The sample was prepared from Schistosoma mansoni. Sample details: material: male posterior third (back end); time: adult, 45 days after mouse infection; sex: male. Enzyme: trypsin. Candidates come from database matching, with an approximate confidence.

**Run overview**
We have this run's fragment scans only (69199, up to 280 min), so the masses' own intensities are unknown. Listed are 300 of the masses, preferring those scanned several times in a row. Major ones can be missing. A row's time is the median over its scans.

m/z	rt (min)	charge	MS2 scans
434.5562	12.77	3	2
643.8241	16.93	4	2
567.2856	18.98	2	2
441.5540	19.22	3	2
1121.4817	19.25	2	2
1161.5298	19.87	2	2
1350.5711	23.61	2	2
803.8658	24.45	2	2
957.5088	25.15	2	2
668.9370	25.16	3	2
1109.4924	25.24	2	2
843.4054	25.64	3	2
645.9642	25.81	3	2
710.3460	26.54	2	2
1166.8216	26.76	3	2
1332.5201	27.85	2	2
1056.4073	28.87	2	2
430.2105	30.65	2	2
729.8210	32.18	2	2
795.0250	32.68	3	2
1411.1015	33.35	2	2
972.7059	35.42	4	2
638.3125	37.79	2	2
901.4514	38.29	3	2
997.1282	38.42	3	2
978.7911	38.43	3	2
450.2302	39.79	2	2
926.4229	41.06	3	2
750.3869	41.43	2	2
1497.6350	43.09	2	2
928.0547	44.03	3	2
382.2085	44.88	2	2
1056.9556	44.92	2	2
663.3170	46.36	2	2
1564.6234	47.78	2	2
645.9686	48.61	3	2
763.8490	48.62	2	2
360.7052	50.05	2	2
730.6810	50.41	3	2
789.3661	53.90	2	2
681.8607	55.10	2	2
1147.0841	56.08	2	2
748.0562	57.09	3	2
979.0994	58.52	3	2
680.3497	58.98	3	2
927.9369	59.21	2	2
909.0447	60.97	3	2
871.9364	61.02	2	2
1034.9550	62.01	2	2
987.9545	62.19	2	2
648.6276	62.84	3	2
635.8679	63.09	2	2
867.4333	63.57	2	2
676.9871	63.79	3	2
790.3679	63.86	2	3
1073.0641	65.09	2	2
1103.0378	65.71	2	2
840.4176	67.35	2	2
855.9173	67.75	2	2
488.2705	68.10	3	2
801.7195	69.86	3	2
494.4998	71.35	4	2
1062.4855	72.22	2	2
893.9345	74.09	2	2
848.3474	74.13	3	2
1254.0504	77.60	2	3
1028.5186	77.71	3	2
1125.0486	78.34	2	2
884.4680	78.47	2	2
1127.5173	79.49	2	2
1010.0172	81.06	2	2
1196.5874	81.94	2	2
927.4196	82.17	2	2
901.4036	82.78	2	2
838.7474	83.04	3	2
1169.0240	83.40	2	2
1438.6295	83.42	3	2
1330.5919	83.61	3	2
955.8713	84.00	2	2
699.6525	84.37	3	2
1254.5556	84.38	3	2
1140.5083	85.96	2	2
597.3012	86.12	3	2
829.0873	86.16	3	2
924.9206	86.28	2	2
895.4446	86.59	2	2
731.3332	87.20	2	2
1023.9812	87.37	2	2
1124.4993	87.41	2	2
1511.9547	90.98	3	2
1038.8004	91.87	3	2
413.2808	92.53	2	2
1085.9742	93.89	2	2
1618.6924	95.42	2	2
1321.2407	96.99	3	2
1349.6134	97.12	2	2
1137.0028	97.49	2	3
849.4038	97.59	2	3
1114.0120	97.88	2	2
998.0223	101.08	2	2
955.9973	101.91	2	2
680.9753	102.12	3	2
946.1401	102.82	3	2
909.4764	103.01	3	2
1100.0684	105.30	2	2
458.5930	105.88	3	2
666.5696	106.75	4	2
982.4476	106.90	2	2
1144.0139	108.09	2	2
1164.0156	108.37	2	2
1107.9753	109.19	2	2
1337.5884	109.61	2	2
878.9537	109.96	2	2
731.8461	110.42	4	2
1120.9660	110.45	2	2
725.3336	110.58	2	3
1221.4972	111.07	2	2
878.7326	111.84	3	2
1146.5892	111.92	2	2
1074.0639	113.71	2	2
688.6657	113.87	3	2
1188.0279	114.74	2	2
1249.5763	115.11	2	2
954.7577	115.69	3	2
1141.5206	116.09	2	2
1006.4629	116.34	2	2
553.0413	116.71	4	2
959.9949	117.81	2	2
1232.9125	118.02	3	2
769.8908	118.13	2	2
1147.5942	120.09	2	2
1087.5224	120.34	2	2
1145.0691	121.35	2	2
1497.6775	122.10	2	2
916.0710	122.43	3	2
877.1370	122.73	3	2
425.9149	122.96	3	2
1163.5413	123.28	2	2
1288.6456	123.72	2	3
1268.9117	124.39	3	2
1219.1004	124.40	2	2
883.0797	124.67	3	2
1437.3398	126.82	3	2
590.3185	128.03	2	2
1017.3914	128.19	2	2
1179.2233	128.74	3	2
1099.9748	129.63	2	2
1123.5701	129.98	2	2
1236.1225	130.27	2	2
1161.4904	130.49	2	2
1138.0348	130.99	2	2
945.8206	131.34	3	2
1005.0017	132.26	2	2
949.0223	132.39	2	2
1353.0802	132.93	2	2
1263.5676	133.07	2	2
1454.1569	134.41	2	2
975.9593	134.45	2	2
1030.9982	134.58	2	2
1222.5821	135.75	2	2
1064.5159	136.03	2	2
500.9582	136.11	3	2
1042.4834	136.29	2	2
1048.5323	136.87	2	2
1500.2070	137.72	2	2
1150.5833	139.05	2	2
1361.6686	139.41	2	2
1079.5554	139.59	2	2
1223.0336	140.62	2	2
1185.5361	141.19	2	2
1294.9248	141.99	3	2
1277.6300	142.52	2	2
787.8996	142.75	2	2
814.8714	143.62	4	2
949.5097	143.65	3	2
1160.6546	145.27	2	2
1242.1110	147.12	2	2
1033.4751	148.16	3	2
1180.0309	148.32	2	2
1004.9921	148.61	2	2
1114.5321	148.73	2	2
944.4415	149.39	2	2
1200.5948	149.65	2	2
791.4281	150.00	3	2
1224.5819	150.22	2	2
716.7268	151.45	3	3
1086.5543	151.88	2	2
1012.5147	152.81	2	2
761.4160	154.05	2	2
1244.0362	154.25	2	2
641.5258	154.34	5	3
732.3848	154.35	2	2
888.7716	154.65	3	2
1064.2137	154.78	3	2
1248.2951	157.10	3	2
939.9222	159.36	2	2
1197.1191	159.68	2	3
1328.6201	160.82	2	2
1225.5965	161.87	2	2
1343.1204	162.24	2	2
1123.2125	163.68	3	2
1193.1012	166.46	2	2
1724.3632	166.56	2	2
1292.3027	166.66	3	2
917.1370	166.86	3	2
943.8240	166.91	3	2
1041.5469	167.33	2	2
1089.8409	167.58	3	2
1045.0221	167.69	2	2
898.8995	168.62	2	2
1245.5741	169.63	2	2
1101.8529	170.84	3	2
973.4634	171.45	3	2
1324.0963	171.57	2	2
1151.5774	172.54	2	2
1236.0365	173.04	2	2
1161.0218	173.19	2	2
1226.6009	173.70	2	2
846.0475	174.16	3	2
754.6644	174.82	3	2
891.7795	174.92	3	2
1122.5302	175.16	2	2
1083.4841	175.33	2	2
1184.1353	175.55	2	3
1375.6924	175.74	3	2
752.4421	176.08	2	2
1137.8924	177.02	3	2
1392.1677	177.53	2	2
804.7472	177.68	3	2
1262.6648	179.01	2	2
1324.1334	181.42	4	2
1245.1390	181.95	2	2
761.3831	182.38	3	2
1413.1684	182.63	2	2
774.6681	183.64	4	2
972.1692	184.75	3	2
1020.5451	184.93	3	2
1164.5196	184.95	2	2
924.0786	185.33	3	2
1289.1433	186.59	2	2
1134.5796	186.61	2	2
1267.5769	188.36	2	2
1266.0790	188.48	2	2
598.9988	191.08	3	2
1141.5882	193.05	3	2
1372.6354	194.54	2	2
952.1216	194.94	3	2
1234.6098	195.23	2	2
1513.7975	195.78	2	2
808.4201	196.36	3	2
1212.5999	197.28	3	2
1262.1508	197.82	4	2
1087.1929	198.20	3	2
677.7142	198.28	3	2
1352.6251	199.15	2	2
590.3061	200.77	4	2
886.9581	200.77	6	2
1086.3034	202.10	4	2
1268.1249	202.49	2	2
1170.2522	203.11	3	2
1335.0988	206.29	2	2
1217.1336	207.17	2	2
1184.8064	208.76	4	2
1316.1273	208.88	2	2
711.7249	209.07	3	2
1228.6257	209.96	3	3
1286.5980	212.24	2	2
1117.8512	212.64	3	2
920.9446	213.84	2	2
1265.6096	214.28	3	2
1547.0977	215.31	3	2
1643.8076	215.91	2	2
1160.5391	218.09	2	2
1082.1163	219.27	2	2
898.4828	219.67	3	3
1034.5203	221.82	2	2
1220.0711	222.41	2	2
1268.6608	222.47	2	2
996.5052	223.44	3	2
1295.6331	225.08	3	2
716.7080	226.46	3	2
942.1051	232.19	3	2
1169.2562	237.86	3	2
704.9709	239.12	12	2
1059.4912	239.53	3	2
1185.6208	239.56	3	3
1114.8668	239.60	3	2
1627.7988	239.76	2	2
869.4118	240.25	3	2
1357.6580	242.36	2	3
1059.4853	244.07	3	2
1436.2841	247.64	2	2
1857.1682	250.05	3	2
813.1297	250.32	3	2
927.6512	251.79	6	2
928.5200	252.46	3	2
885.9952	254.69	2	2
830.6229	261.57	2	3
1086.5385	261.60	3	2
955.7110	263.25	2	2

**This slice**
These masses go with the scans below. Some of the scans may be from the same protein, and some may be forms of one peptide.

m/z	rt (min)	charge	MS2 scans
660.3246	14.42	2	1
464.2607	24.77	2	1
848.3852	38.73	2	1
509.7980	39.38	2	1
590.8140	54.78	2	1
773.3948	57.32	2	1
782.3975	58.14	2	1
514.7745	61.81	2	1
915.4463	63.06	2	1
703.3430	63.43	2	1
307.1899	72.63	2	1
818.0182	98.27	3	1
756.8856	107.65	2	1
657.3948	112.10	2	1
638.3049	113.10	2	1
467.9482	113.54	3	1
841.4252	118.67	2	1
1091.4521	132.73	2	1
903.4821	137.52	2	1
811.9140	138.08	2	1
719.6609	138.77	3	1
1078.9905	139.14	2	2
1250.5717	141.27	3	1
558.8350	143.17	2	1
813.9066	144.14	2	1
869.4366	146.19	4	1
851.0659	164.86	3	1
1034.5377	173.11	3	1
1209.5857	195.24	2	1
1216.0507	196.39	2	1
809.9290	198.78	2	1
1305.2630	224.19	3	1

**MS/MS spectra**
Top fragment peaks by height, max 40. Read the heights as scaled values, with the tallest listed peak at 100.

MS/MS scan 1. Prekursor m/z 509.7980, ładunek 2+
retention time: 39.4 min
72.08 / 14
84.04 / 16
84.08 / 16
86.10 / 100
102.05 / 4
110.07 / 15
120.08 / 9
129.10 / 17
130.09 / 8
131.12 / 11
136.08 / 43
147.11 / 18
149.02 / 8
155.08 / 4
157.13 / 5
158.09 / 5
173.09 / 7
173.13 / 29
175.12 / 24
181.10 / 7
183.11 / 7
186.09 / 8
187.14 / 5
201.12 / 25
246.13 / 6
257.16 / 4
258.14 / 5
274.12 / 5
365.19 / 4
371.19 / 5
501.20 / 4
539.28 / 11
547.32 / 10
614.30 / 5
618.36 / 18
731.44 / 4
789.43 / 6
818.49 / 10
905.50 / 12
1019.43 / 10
Top hit: ISSLATATVR (near certain, 99%)
From: GOLD domain-containing protein (A0A5K4EUT3)
What each peak is:
175.12  y(1) +R
547.32  y(5)
618.36  y(6) +A
731.44  y(7) +L
905.50  y(9) +SS
201.12  b(2) +IS
158.09  y(1)-NH3
257.16  y(2)-NH3
183.11  b(2)-H2O
173.13  a(2)
155.08  int. AT-H2O
173.09  int. AT
72.08  immonium V
86.10  immonium L/I

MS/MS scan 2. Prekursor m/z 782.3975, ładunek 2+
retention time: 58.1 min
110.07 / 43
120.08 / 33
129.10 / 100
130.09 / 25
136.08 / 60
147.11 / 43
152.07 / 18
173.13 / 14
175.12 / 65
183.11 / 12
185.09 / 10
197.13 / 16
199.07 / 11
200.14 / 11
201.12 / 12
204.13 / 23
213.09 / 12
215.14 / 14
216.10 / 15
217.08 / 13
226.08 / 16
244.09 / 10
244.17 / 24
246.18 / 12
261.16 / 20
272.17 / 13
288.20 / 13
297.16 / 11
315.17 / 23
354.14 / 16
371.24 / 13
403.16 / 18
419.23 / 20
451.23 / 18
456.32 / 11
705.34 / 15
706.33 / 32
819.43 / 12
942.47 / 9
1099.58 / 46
Top hit: NSLKDTSISDELGGK (very likely, 90%)
From: GYF domain-containing protein (A0A3Q0KJR8)
What each peak is:
147.11  y(1) +K
204.13  y(2) +G
261.16  y(3) +G
705.34  y(7)
315.17  b(3) +NSL
129.10  y(1)-H2O
130.09  y(1)-NH3
297.16  b(3)-H2O

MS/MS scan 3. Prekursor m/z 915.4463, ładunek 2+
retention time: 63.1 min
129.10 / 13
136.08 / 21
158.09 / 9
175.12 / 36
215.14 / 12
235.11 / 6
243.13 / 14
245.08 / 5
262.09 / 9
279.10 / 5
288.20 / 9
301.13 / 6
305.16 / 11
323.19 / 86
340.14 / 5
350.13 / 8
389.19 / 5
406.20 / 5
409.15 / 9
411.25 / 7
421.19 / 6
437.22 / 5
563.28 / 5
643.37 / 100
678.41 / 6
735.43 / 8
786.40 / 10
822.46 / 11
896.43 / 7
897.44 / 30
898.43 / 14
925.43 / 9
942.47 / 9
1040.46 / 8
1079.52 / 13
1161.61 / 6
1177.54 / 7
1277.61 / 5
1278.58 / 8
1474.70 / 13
Top hit: GIGKFLLC(cam)DFEM(ox)LDR (long shot, 30%) / ELLDNGHYASDIVQQK (long shot, 15%)
The fragments do not clearly separate these candidates.
From: TROVE domain-containing protein (A0A5K4ETH8), if the peptide is right
What each peak is for the leading candidate:
175.12  y(1) +R
1474.70  y(11)
158.09  y(1)-NH3

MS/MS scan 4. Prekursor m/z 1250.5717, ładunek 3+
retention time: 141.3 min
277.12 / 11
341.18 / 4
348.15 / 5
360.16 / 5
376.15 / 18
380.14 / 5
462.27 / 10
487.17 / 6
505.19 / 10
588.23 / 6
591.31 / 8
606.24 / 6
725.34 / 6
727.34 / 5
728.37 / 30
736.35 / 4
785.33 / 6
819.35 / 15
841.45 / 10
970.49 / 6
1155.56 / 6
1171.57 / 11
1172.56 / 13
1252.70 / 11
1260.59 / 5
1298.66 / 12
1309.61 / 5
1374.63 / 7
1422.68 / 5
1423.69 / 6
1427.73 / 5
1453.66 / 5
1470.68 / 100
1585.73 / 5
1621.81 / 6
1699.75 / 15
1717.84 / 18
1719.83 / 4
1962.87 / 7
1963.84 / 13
Top hit: (ac)-GEFETNVSNPDKFETLSLNDPSDSNEIHETSVR (very likely, 90%)
From: GOLD domain-containing protein (A0A5K4EUT3)
What each peak is:
462.27  y(4)
591.31  y(5) +E
728.37  y(6) +H
841.45  y(7) +I
970.49  y(8) +E
1171.57  y(10) +SN
1470.68  y(13) +PSD
1585.73  y(14) +D
1699.75  y(15) +N
1422.68  y(25)²⁺
376.15  b(3) +(ac)-GEF
505.19  b(4) +E
606.24  b(5) +T
819.35  b(7) +NV
1453.66  y(13)-NH3
727.34  y(13)-NH3²⁺
588.23  b(5)-H2O
348.15  a(3)
277.12  int. EF
341.18  int. PDK

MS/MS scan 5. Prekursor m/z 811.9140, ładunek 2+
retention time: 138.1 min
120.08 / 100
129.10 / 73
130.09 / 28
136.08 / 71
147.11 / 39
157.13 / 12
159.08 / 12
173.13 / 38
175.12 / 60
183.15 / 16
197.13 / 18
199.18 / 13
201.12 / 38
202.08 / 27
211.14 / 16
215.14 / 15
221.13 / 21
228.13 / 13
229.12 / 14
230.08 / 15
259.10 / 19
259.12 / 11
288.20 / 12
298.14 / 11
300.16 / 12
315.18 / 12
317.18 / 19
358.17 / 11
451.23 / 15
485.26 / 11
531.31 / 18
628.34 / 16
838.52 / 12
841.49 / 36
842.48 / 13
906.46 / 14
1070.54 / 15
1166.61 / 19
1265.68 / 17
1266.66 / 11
Top hit: NSGVVSTDIDAILYR (toss-up, 55%)
From: TROVE domain-containing protein (A0A5K4ETH8), if the peptide is right
What each peak is:
175.12  y(1) +R
1166.61  y(10)
1265.68  y(11) +V
202.08  b(2) +NS
358.17  b(4) +GV
300.16  int. IDA
136.08  immonium Y

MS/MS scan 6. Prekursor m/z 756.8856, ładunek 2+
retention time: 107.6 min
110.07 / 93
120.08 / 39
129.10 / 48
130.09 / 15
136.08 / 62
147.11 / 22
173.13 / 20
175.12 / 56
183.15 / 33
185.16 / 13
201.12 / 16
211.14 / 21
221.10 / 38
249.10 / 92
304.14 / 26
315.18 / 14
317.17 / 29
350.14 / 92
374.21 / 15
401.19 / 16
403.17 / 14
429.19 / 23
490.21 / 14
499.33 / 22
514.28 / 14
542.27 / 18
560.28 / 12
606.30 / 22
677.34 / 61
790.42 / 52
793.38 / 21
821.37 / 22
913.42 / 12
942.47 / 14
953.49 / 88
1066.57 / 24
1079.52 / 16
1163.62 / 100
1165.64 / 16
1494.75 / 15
Top hit: (pyro)-QHTPIYLAATAGMR (near certain, 99%)
From: ATP-diphosphohydrolase 1 (ATPDase1, Q7YTA4)
What each peak is:
175.12  y(1) +R
606.30  y(6)
677.34  y(7) +A
790.42  y(8) +L
953.49  y(9) +Y
1066.57  y(10) +I
1163.62  y(11) +P
249.10  b(2) +(pyro)-QH
350.14  b(3) +T
560.28  b(5) +PI
429.19  b(4)-H2O
542.27  b(5)-H2O
221.10  a(2)
183.15  int. PI-CO
211.14  int. PI
374.21  int. PIY
110.07  immonium H
136.08  immonium Y

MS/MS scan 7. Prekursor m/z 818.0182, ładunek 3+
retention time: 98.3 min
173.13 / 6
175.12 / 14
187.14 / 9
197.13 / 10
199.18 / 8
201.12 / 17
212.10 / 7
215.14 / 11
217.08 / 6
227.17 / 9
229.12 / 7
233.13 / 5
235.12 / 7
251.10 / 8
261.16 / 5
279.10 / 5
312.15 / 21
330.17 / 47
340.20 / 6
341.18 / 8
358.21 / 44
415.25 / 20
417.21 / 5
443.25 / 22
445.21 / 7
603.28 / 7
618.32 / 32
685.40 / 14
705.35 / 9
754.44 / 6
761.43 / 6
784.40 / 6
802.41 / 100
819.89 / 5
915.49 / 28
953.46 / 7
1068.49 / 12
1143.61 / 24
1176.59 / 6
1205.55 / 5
Top hit: unassigned

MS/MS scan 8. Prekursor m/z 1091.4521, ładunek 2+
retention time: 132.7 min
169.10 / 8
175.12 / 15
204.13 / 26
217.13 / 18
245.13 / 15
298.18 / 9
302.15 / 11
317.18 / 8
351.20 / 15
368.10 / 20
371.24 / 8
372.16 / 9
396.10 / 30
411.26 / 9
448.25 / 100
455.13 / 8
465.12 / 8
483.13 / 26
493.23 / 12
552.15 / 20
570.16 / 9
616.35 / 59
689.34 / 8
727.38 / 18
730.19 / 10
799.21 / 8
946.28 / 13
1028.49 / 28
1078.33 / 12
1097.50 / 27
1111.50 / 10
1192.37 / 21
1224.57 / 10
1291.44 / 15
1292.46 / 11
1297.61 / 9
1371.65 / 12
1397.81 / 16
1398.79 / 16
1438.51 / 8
Top hit: C(pyrocam)DHSSC(cam)SFNNVFQPAPFGK (likely, 70%)
From: ATP-diphosphohydrolase 1 (ATPDase1, Q7YTA4), if the peptide is right
What each peak is:
204.13  y(2) +GK
351.20  y(3) +F
448.25  y(4) +P
616.35  y(6) +PA
396.10  b(3) +C(pyrocam)DH
483.13  b(4) +S
570.16  b(5) +S
730.19  b(6) +C(cam)
1078.33  b(9) +SFN
1192.37  b(10) +N
1291.44  b(11) +V
1438.51  b(12) +F
727.38  y(7)-NH3
465.12  b(4)-H2O
552.15  b(5)-H2O
799.21  b(7)-H2O
946.28  b(8)-H2O
368.10  a(3)
455.13  a(4)
169.10  int. PA
217.13  int. PF-CO
245.13  int. PF
302.15  int. PFG

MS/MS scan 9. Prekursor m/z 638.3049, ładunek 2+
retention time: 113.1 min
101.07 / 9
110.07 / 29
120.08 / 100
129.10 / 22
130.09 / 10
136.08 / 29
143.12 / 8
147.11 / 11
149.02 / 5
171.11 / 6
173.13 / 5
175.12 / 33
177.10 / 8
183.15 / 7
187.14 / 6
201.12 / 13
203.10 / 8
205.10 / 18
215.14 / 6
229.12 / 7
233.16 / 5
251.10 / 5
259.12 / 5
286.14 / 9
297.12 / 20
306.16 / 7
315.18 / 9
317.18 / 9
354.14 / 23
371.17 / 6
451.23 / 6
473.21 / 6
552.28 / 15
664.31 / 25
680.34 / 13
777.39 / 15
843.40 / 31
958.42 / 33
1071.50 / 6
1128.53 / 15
Top hit: FGLDYQTFER (near certain, 99%)
From: Cysteine and histidine-rich domain (Chord)-containing, zinc binding protein, putative (G4LYA2)
What each peak is:
175.12  y(1) +R
451.23  y(3) +FE
552.28  y(4) +T
680.34  y(5) +Q
843.40  y(6) +Y
958.42  y(7) +D
1071.50  y(8) +L
1128.53  y(9) +G
205.10  b(2) +FG
177.10  a(2)
143.12  int. GL-CO
171.11  int. GL
201.12  int. LD-CO
229.12  int. LD
286.14  int. GLD
101.07  immonium Q
120.08  immonium F
136.08  immonium Y

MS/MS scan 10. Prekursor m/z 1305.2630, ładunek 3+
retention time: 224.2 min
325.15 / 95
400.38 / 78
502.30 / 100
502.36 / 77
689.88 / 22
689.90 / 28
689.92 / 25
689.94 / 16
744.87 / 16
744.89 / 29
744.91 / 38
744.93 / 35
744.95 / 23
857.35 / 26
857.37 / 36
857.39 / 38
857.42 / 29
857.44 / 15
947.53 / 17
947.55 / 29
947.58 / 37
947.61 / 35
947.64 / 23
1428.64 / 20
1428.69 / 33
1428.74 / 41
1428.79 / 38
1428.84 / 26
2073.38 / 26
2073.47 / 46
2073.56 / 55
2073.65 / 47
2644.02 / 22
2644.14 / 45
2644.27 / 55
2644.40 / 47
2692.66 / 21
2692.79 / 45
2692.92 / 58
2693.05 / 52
Top hit: no confident match

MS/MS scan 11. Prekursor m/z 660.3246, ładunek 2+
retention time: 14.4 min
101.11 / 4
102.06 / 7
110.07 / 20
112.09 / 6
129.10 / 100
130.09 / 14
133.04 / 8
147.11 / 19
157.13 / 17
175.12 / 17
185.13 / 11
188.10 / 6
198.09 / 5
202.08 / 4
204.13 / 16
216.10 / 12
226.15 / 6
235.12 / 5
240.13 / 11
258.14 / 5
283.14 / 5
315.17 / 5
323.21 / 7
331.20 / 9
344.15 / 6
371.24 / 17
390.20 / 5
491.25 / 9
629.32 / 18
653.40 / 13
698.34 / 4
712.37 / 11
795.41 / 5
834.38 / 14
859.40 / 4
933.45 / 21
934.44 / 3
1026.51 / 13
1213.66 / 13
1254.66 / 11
Top hit: SNGKVDEVTNEK (near certain, 99%)
From: ATP-diphosphohydrolase 1 (ATPDase1, Q7YTA4)
What each peak is:
147.11  y(1) +K
390.20  y(3) +NE
491.25  y(4) +T
834.38  y(7) +DEV
933.45  y(8) +V
202.08  b(2) +SN
129.10  y(1)-H2O
130.09  y(1)-NH3
258.14  y(2)-H2O
101.11  immonium K
102.06  immonium E

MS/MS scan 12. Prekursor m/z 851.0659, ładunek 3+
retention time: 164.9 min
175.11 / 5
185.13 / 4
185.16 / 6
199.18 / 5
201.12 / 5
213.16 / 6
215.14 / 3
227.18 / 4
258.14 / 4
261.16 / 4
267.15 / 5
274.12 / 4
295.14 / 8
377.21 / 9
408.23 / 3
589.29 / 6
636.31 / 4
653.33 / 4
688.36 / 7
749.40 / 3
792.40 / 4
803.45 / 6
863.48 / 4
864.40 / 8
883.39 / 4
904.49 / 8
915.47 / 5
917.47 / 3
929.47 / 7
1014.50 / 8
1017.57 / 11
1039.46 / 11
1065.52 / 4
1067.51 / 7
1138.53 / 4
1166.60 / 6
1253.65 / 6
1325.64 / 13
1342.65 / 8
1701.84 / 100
Top hit: ALITEM(ox)QDQYFEHYLSEVYR (toss-up, 60%)
From: GOLD domain-containing protein (A0A5K4EUT3), if the peptide is right
What each peak is:
653.33  y(5)
929.47  y(7) +YL
1342.65  y(10) +FEH
185.13  b(2) +AL
636.31  y(5)-NH3
749.40  y(6)-NH3
589.29  y(9)-H2O²⁺
1325.64  y(10)-NH3

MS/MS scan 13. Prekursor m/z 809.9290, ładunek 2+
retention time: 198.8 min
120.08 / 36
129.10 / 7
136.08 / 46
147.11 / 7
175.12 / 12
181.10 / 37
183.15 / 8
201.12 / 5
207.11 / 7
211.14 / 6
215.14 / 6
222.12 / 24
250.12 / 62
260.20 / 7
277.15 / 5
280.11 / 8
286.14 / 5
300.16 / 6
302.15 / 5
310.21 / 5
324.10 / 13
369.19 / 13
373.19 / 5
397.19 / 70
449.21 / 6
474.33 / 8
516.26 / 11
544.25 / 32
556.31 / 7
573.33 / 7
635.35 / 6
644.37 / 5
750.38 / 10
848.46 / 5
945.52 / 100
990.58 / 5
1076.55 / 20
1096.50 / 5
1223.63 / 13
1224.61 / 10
Top hit: YC(cam)FDGLYIITLLK (very likely, 90%)
From: ATP-diphosphohydrolase 1 (ATPDase1, Q7YTA4)
What each peak is:
147.11  y(1) +K
260.20  y(2) +L
474.33  y(4) +TL
324.10  b(2) +YC(cam)
129.10  y(1)-H2O
120.08  immonium F
136.08  immonium Y

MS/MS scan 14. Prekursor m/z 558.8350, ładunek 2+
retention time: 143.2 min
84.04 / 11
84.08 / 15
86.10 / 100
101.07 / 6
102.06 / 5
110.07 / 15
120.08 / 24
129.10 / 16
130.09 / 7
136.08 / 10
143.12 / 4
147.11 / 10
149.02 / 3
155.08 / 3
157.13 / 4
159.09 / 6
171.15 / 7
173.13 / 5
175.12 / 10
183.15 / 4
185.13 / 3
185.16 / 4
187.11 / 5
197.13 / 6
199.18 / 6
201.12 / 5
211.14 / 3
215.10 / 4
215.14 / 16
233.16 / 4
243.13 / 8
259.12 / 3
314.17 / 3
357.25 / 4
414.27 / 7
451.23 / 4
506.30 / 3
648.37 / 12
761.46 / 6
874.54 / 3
Top hit: ELLLSFGPLK (near certain, 99%)
From: Splicing factor U2AF subunit (C4Q2F6)
What each peak is:
147.11  y(1) +K
357.25  y(3) +PL
414.27  y(4) +G
648.37  y(6) +SF
761.46  y(7) +L
874.54  y(8) +L
243.13  b(2) +EL
129.10  y(1)-H2O
130.09  y(1)-NH3
102.06  a(1)
215.14  a(2)
155.08  int. GP
173.13  int. LS-CO
183.15  int. PL-CO
201.12  int. LS
211.14  int. PL
84.04  immonium E-H2O
84.08  immonium K-NH3
86.10  immonium L/I
120.08  immonium F

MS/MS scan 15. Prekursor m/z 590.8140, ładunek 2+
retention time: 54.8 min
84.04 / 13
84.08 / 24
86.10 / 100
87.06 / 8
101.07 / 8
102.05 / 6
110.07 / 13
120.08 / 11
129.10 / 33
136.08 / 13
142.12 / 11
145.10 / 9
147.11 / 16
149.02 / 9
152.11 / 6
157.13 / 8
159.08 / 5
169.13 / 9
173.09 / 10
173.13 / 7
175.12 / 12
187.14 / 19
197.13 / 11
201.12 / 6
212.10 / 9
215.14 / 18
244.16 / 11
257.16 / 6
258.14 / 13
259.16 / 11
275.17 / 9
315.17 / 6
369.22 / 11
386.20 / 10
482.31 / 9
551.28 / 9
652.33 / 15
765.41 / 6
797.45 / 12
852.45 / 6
Top hit: LTNSLTFEQK (near certain, 99%)
From: ATP-diphosphohydrolase 1 (ATPDase1, Q7YTA4)
What each peak is:
147.11  y(1) +K
275.17  y(2) +Q
551.28  y(4) +FE
652.33  y(5) +T
765.41  y(6) +L
852.45  y(7) +S
215.14  b(2) +LT
129.10  y(1)-H2O
257.16  y(2)-H2O
258.14  y(2)-NH3
386.20  y(3)-H2O
197.13  b(2)-H2O
187.14  a(2)
173.13  int. SL-CO
201.12  int. SL
315.17  int. NSL
84.04  immonium E-H2O
84.08  immonium K-NH3
86.10  immonium L/I
87.06  immonium N
101.07  immonium Q
102.05  immonium E
120.08  immonium F

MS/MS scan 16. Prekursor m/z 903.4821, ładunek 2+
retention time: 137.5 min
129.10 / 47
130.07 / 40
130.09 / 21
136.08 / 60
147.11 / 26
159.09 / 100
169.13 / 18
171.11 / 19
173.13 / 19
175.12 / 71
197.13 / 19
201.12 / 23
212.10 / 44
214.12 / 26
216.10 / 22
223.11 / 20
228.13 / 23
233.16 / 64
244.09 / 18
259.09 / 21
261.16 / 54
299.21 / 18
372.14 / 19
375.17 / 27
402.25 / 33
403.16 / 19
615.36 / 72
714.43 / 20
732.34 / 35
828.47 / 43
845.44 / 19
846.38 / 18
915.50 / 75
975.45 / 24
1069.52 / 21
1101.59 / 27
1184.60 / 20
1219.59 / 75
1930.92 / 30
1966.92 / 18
Top hit: IFVGGLPNYLNEDQVK (very likely, 90%)
From: Splicing factor U2AF subunit (C4Q2F6)
What each peak is:
147.11  y(1) +K
732.34  y(6)
845.44  y(7) +L
1219.59  y(10) +PNY
261.16  b(2) +IF
129.10  y(1)-H2O
130.09  y(1)-NH3
233.16  a(2)
214.12  int. VGG
228.13  int. GGL
375.17  int. PNY
136.08  immonium Y

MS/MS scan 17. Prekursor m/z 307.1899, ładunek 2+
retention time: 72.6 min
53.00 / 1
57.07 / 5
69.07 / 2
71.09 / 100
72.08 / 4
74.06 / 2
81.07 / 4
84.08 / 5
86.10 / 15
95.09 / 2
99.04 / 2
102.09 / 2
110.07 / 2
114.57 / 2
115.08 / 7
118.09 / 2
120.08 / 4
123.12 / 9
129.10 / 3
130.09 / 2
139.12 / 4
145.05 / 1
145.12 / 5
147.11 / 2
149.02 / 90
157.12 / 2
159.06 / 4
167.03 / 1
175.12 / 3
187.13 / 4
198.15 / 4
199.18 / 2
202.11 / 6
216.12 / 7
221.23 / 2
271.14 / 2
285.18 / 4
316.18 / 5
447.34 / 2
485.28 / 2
Top hit: none found

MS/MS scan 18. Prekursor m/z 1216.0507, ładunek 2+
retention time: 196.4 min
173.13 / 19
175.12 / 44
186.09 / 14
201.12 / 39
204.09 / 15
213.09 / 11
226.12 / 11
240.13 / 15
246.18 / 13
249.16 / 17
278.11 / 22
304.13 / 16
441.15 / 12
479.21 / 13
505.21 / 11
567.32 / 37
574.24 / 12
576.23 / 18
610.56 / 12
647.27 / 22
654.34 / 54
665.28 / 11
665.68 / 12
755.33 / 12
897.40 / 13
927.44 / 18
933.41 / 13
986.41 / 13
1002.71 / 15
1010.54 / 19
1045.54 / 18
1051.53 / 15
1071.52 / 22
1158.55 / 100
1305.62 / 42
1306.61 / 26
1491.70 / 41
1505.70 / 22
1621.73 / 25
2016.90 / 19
Top hit: SDLYNAFEWFSGSC(cam)LSGTYVK (very likely, 90%)
From: ATP-diphosphohydrolase 1 (ATPDase1, Q7YTA4)
What each peak is:
246.18  y(2) +VK
567.32  y(5) +GTY
654.34  y(6) +S
927.44  y(8) +C(cam)L
1071.52  y(10) +GS
1158.55  y(11) +S
1305.62  y(12) +F
1491.70  y(13) +W
479.21  b(4)
576.23  b(5)-NH3
647.27  b(6)-NH3
186.09  int. NA
201.12  int. LS
278.11  int. YN

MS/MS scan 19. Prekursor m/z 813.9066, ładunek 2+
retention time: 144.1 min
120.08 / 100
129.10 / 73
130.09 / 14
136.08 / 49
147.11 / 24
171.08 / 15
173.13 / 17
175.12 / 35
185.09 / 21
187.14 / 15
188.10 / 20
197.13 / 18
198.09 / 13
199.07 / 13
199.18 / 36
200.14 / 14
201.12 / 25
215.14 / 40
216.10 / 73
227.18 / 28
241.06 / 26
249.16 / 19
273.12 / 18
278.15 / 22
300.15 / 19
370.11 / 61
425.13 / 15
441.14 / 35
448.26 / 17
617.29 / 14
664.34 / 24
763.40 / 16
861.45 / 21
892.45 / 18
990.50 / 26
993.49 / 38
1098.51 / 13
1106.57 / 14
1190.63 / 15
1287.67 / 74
Top hit: NTGFTLTEVTDAVMK (near certain, 99%)
From: ATP-diphosphohydrolase 1 (ATPDase1, Q7YTA4)
What each peak is:
147.11  y(1) +K
278.15  y(2) +M
448.26  y(4) +AV
664.34  y(6) +TD
763.40  y(7) +V
892.45  y(8) +E
993.49  y(9) +T
1106.57  y(10) +L
216.10  b(2) +NT
273.12  b(3) +G
129.10  y(1)-H2O
130.09  y(1)-NH3
198.09  b(2)-H2O
199.07  b(2)-NH3
617.29  b(6)-NH3
188.10  a(2)
120.08  immonium F

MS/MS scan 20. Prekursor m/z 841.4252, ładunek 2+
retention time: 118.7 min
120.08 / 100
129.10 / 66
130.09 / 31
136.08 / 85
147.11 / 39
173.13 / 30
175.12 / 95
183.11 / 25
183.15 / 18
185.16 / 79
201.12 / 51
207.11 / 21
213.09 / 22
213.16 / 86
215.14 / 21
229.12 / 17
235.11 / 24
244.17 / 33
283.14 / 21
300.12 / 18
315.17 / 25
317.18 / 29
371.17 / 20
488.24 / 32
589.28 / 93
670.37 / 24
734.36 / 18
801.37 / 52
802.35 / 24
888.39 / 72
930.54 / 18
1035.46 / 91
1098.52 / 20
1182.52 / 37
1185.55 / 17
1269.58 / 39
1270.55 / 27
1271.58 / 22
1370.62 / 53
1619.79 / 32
Top hit: LVVTSFFSPDNYHR (very likely, 90%)
From: Splicing factor U2AF subunit (C4Q2F6)
What each peak is:
175.12  y(1) +R
589.28  y(4) +NYH
801.37  y(6) +PD
888.39  y(7) +S
1035.46  y(8) +F
1182.52  y(9) +F
1269.58  y(10) +S
1370.62  y(11) +T
213.16  b(2) +LV
185.16  a(2)
173.13  int. VT-CO
183.11  int. VT-H2O
201.12  int. VT
207.11  int. SF-CO
213.09  int. PD
235.11  int. SF
300.12  int. SPD
120.08  immonium F
136.08  immonium Y

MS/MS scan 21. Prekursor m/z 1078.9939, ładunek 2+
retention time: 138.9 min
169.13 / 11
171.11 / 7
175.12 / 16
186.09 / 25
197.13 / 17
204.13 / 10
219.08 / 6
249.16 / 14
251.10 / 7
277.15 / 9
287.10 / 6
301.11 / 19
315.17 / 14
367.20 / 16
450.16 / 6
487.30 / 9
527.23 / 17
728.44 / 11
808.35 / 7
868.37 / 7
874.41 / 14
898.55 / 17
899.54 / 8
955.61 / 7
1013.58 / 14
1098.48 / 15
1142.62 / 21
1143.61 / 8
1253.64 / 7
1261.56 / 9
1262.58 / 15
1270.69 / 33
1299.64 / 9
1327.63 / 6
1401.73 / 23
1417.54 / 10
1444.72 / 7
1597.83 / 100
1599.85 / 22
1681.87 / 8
Top hit: LYGNDFSVYSHSFLC(cam)YGK (very likely, 90%)
From: ATP-diphosphohydrolase 1 (ATPDase1, Q7YTA4)
What each peak is:
204.13  y(2) +GK
367.20  y(3) +Y
527.23  y(4) +C(cam)
874.41  y(7) +SFL
1261.56  y(10) +YSH
277.15  b(2) +LY
249.16  a(2)

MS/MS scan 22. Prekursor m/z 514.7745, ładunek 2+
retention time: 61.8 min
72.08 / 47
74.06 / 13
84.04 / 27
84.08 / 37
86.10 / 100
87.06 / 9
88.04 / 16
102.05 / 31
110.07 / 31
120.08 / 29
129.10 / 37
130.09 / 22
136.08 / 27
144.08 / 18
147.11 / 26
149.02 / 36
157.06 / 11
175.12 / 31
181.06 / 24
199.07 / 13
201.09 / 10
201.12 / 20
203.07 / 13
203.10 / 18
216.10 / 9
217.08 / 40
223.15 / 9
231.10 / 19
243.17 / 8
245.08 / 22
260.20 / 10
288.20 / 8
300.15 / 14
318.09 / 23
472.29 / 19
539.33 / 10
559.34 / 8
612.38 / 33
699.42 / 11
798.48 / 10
Top hit: SDDVPLNIR (near certain, 99%)
From: Putative adenylsulfate kinase (G4VMD4)
What each peak is:
175.12  y(1) +R
288.20  y(2) +I
612.38  y(5) +PLN
203.07  b(2) +SD
318.09  b(3) +D
72.08  immonium V
86.10  immonium L/I
87.06  immonium N
88.04  immonium D

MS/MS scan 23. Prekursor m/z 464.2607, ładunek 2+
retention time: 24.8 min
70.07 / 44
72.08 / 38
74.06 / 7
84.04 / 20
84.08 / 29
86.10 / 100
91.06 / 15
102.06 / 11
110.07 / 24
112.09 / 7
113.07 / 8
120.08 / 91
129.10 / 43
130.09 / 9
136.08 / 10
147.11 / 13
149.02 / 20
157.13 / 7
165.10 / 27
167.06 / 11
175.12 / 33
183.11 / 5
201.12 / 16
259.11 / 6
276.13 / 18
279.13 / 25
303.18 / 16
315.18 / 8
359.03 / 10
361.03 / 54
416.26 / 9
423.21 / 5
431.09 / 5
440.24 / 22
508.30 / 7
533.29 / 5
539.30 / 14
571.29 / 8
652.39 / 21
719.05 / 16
Top hit: FQLVHQR (near certain, 99%)
From: GOLD domain-containing protein (A0A5K4EUT3)
What each peak is:
175.12  y(1) +R
303.18  y(2) +Q
440.24  y(3) +H
539.30  y(4) +V
652.39  y(5) +L
276.13  b(2) +FQ
423.21  y(3)-NH3
259.11  b(2)-NH3
72.08  immonium V
84.04  immonium Q-NH3
86.10  immonium L/I
110.07  immonium H
112.09  immonium R-NH3
120.08  immonium F

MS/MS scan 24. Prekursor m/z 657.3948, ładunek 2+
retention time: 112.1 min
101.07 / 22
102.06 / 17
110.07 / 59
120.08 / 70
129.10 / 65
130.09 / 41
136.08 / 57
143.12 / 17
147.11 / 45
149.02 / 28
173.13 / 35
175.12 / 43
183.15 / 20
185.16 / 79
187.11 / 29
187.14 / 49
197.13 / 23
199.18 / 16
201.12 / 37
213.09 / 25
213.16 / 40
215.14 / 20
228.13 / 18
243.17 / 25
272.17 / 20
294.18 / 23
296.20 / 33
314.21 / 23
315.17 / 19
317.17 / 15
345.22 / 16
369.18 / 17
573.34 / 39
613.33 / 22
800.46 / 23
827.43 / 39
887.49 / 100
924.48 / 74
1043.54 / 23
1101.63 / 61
Top hit: LVTISNISLTPR (near certain, 99%)
From: ATP-diphosphohydrolase 1 (ATPDase1, Q7YTA4)
What each peak is:
175.12  y(1) +R
272.17  y(2) +P
573.34  y(5) +SLT
800.46  y(7) +NI
887.49  y(8) +S
1101.63  y(10) +TI
213.16  b(2) +LV
314.21  b(3) +T
296.20  b(3)-H2O
185.16  a(2)
315.17  int. ISN

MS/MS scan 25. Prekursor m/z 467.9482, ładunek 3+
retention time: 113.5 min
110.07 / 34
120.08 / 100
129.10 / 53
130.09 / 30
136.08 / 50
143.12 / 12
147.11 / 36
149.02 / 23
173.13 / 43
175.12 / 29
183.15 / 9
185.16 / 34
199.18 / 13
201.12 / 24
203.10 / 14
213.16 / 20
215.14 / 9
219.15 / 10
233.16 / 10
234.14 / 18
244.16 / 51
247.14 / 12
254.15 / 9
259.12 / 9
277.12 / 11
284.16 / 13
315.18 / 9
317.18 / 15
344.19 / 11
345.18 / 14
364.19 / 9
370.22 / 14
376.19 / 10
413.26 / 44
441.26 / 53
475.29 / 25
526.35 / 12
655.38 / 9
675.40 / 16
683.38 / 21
Top hit: VITSIAAASLLQSK (very likely, 90%)
From: ATP-diphosphohydrolase 1 (ATPDase1, Q7YTA4)
What each peak is:
147.11  y(1) +K
234.14  y(2) +S
475.29  y(4) +LQ
675.40  y(6) +SL
213.16  b(2) +VI
129.10  y(1)-H2O
130.09  y(1)-NH3
344.19  y(3)-H2O
345.18  y(3)-NH3
185.16  a(2)

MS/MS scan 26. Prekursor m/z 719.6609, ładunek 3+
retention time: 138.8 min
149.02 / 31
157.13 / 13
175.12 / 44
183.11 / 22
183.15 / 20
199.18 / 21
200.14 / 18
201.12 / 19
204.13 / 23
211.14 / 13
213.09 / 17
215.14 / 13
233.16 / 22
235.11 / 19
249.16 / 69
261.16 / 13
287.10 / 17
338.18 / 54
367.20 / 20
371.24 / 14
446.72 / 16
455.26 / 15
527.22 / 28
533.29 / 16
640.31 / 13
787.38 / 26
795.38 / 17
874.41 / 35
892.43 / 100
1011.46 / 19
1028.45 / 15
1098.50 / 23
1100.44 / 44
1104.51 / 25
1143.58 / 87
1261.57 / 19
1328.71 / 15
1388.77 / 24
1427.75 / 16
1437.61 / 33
Same neutral mass as scan 21, in a different charge state and at about the same time. Shared peaks include scan 21's y(2), y(3), y(4), y(7) and y(10).
Top hit: LYGNDFSVYSHSFLC(cam)YGK (near certain, 99%)
From: ATP-diphosphohydrolase 1 (ATPDase1, Q7YTA4)
What each peak is:
204.13  y(2) +GK
367.20  y(3) +Y
527.22  y(4) +C(cam)
640.31  y(5) +L
787.38  y(6) +F
874.41  y(7) +S
1011.46  y(8) +H
1098.50  y(9) +S
1261.57  y(10) +Y
249.16  a(2)
287.10  int. GND

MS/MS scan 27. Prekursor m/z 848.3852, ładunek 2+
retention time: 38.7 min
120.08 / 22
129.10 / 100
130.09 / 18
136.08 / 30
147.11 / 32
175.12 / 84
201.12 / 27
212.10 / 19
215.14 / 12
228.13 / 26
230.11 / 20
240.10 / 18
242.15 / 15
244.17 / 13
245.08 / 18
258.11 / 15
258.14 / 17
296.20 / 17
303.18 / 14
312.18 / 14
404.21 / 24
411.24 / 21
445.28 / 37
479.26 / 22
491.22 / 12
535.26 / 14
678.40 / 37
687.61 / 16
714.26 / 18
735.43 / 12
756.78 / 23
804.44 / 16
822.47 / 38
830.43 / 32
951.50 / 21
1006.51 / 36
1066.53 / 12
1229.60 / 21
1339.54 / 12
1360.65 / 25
Top hit: VKEGFC(cam)DDQGDLGQK (toss-up, 60%)
From: GOLD domain-containing protein (A0A5K4EUT3), if the peptide is right
What each peak is:
147.11  y(1) +K
445.28  y(4) +LGQ
1339.54  y(12)
129.10  y(1)-H2O
130.09  y(1)-NH3
258.14  y(2)-NH3
120.08  immonium F

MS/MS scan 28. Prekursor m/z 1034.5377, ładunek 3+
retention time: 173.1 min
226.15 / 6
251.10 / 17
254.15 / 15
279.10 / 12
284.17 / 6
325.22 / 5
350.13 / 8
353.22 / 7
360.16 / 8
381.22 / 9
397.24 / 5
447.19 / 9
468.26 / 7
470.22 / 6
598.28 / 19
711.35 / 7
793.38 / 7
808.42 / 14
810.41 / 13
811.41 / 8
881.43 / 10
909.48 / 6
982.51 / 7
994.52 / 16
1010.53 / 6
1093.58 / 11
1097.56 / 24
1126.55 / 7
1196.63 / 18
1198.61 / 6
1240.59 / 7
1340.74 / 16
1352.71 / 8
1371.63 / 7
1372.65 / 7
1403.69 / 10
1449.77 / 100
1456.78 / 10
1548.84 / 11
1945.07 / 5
Top hit: DYAPLPGVSEQPSVIVPGVVSTVVQDSPHK (near certain, 99%)
From: Splicing factor U2AF subunit (C4Q2F6)
What each peak is:
284.17  y(2) +HK
381.22  y(3) +P
468.26  y(4) +S
711.35  y(6) +QD
810.41  y(7) +V
909.48  y(8) +V
1010.53  y(9) +T
1097.56  y(10) +S
1196.63  y(11) +V
1352.71  y(13) +GV
1449.77  y(14) +P
1548.84  y(15) +V
1945.07  y(19)
279.10  b(2) +DY
350.13  b(3) +A
447.19  b(4) +P
793.38  y(7)-NH3
251.10  a(2)
254.15  int. PGV
353.22  int. VPGV
397.24  int. PSVI
470.22  int. PGVSE
598.28  int. PGVSEQ

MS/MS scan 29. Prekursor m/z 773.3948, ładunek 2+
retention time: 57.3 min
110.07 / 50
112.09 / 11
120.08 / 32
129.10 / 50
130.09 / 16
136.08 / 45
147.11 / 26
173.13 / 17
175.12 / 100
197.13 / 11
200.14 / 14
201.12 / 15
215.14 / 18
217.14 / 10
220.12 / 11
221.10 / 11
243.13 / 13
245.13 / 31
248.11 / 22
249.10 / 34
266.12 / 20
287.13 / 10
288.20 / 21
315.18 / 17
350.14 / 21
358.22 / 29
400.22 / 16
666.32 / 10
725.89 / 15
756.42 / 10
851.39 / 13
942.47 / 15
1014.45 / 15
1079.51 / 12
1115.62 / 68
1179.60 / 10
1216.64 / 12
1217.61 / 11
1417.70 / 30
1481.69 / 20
Top hit: QHTPIYLAATAGM(ox)R (very likely, 90%)
From: ATP-diphosphohydrolase 1 (ATPDase1, Q7YTA4)
What each peak is:
175.12  y(1) +R
1179.60  y(11)
1417.70  y(13) +HT
266.12  b(2) +QH
315.18  y(3)-CH4SO
1115.62  y(11)-CH4SO
248.11  b(2)-H2O
249.10  b(2)-NH3
350.14  b(3)-NH3
112.09  immonium R-NH3
136.08  immonium Y

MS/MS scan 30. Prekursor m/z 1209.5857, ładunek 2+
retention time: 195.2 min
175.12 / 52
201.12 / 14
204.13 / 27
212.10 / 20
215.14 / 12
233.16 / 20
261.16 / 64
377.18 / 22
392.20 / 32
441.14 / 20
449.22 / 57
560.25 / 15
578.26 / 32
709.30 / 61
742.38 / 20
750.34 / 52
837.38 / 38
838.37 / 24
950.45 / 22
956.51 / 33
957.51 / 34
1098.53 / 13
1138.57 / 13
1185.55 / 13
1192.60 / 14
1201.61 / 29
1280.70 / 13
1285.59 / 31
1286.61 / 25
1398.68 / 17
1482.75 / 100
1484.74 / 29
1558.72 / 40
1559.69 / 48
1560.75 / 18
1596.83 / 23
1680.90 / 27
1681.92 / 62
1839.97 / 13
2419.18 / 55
Top hit: LFADANNIC(cam)LTSFISPFESDR at M+1 (likely, 80%) / LFADAN(deam)NIC(cam)LTSFISPFESDR (long shot, 5%)
Deamidation and a 13C precursor both add about 1 Da.
From: Putative adenylsulfate kinase (G4VMD4)
What each peak is for the leading candidate:
175.12  y(1) +R
377.18  y(3) +SD
750.34  y(6) +PFE
837.38  y(7) +S
950.45  y(8) +I
1285.59  y(11) +TSF
1398.68  y(12) +L
1558.72  y(13) +C(cam)
261.16  b(2) +LF
233.16  a(2)

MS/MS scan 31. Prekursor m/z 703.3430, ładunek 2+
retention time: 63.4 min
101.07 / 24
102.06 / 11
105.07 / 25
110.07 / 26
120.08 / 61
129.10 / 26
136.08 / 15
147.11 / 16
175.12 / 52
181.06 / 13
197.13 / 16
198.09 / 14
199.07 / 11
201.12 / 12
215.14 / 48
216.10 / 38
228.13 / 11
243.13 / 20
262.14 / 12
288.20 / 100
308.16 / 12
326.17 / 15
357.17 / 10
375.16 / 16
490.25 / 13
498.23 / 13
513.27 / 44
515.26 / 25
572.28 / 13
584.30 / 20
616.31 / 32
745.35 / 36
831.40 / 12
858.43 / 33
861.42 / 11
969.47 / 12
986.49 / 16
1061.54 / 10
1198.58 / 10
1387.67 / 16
Top hit: QSGFQIETPNER (very likely, 90%)
From: ATP-diphosphohydrolase 1 (ATPDase1, Q7YTA4)
What each peak is:
175.12  y(1) +R
515.26  y(4) +PNE
616.31  y(5) +T
745.35  y(6) +E
858.43  y(7) +I
986.49  y(8) +Q
216.10  b(2) +QS
498.23  y(4)-NH3
969.47  y(8)-NH3
198.09  b(2)-H2O
199.07  b(2)-NH3
101.07  a(1)
102.06  immonium E
120.08  immonium F

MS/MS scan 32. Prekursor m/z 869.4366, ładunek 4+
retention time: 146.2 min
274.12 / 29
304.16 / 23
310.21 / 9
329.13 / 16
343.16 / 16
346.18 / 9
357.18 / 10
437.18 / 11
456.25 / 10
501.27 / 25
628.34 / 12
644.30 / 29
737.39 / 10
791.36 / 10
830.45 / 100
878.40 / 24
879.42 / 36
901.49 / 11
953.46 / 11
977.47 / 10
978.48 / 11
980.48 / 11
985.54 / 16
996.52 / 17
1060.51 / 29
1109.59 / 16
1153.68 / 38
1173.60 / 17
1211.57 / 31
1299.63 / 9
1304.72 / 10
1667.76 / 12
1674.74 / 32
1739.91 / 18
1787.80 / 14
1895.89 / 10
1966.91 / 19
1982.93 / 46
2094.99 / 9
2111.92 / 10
Top hit: VSC(cam)PVIGGHSGITILPVISQC(cam)SPHVSFPQDER at M+1 (very likely, 90%)
From: Malate dehydrogenase (G4VBJ0)
What each peak is:
304.16  y(2) +ER
274.12  y(4)²⁺ +QD
644.30  y(5) +P
791.36  y(6) +F
878.40  y(7) +S
977.47  y(8) +V
1211.57  y(10) +PH
1982.93  y(17)
329.13  b(3)-H2O
737.39  b(15)-H2O²⁺
310.21  int. PVI

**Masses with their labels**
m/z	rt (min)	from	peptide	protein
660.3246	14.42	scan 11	SNGKVDEVTNEK	ATPDase1
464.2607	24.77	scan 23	FQLVHQR	GOLD domain-containing protein (A0A5K4EUT3)
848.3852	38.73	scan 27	VKEGFC(cam)DDQGDLGQK (uncertain)	GOLD domain-containing protein (A0A5K4EUT3), if the peptide is right
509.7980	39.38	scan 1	ISSLATATVR	GOLD domain-containing protein (A0A5K4EUT3)
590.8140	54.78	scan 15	LTNSLTFEQK	ATPDase1
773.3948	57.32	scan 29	QHTPIYLAATAGM(ox)R	ATPDase1
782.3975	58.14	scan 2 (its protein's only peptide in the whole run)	NSLKDTSISDELGGK	GYF domain-containing protein (A0A3Q0KJR8) (rests on one peptide)
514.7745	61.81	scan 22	SDDVPLNIR	Putative adenylsulfate kinase (G4VMD4)
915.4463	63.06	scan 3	GIGKFLLC(cam)DFEM(ox)LDR (only a guess)	TROVE domain-containing protein (A0A5K4ETH8), if the peptide is right
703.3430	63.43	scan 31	QSGFQIETPNER	ATPDase1
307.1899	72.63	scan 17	unlabelled	-
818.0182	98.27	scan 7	unlabelled	-
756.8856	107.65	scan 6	(pyro)-QHTPIYLAATAGMR	ATPDase1
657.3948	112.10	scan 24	LVTISNISLTPR	ATPDase1
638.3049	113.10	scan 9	FGLDYQTFER	Cysteine and histidine-rich domain (Chord)-containing, zinc binding protein, putative (G4LYA2)
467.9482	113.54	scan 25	VITSIAAASLLQSK	ATPDase1
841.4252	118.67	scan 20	LVVTSFFSPDNYHR	Splicing factor U2AF subunit (C4Q2F6)
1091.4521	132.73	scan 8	C(pyrocam)DHSSC(cam)SFNNVFQPAPFGK (uncertain)	ATPDase1, if the peptide is right
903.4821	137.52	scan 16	IFVGGLPNYLNEDQVK	Splicing factor U2AF subunit (C4Q2F6)
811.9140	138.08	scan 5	NSGVVSTDIDAILYR (uncertain)	TROVE domain-containing protein (A0A5K4ETH8), if the peptide is right
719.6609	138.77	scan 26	LYGNDFSVYSHSFLC(cam)YGK	ATPDase1
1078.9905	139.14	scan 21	LYGNDFSVYSHSFLC(cam)YGK	ATPDase1
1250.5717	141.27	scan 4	(ac)-GEFETNVSNPDKFETLSLNDPSDSNEIHETSVR	GOLD domain-containing protein (A0A5K4EUT3)
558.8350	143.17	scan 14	ELLLSFGPLK	Splicing factor U2AF subunit (C4Q2F6)
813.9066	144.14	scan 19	NTGFTLTEVTDAVMK	ATPDase1
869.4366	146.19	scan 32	VSC(cam)PVIGGHSGITILPVISQC(cam)SPHVSFPQDER at M+1	Malate dehydrogenase (G4VBJ0)
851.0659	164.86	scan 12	ALITEM(ox)QDQYFEHYLSEVYR (uncertain)	GOLD domain-containing protein (A0A5K4EUT3), if the peptide is right
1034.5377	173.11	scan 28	DYAPLPGVSEQPSVIVPGVVSTVVQDSPHK	Splicing factor U2AF subunit (C4Q2F6)
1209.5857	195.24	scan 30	LFADANNIC(cam)LTSFISPFESDR at M+1 (uncertain)	Putative adenylsulfate kinase (G4VMD4)
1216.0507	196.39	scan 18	SDLYNAFEWFSGSC(cam)LSGTYVK	ATPDase1
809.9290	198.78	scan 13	YC(cam)FDGLYIITLLK	ATPDase1
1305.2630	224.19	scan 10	unlabelled	-

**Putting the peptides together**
- Scans 1, 4 and 23: 3 peptides of GOLD domain-containing protein (A0A5K4EUT3). These scans cover residues 2-34, 102-108 and 170-179 of its 428 residues. Scans 12 and 27 may belong here too.
- Scans 6, 11, 13, 15, 18, 19, 21, 24, 25, 26, 29 and 31: 10 peptides of ATP-diphosphohydrolase 1 (ATPDase1, Q7YTA4). These scans cover residues 17-28, 98-109, 135-158, 181-192, 262-279, 286-299, 311-331, 407-421 and 445-457 of its 544 residues. Scan 8 may belong here too.
- Scans 14, 16, 20 and 28: 4 peptides of Splicing factor U2AF subunit (C4Q2F6). These scans cover residues 274-329 and 505-518 of its 521 residues.
- Scans 22 and 30: 2 peptides of Putative adenylsulfate kinase (G4VMD4). These scans cover residues 94-114 and 447-455 of its 613 residues.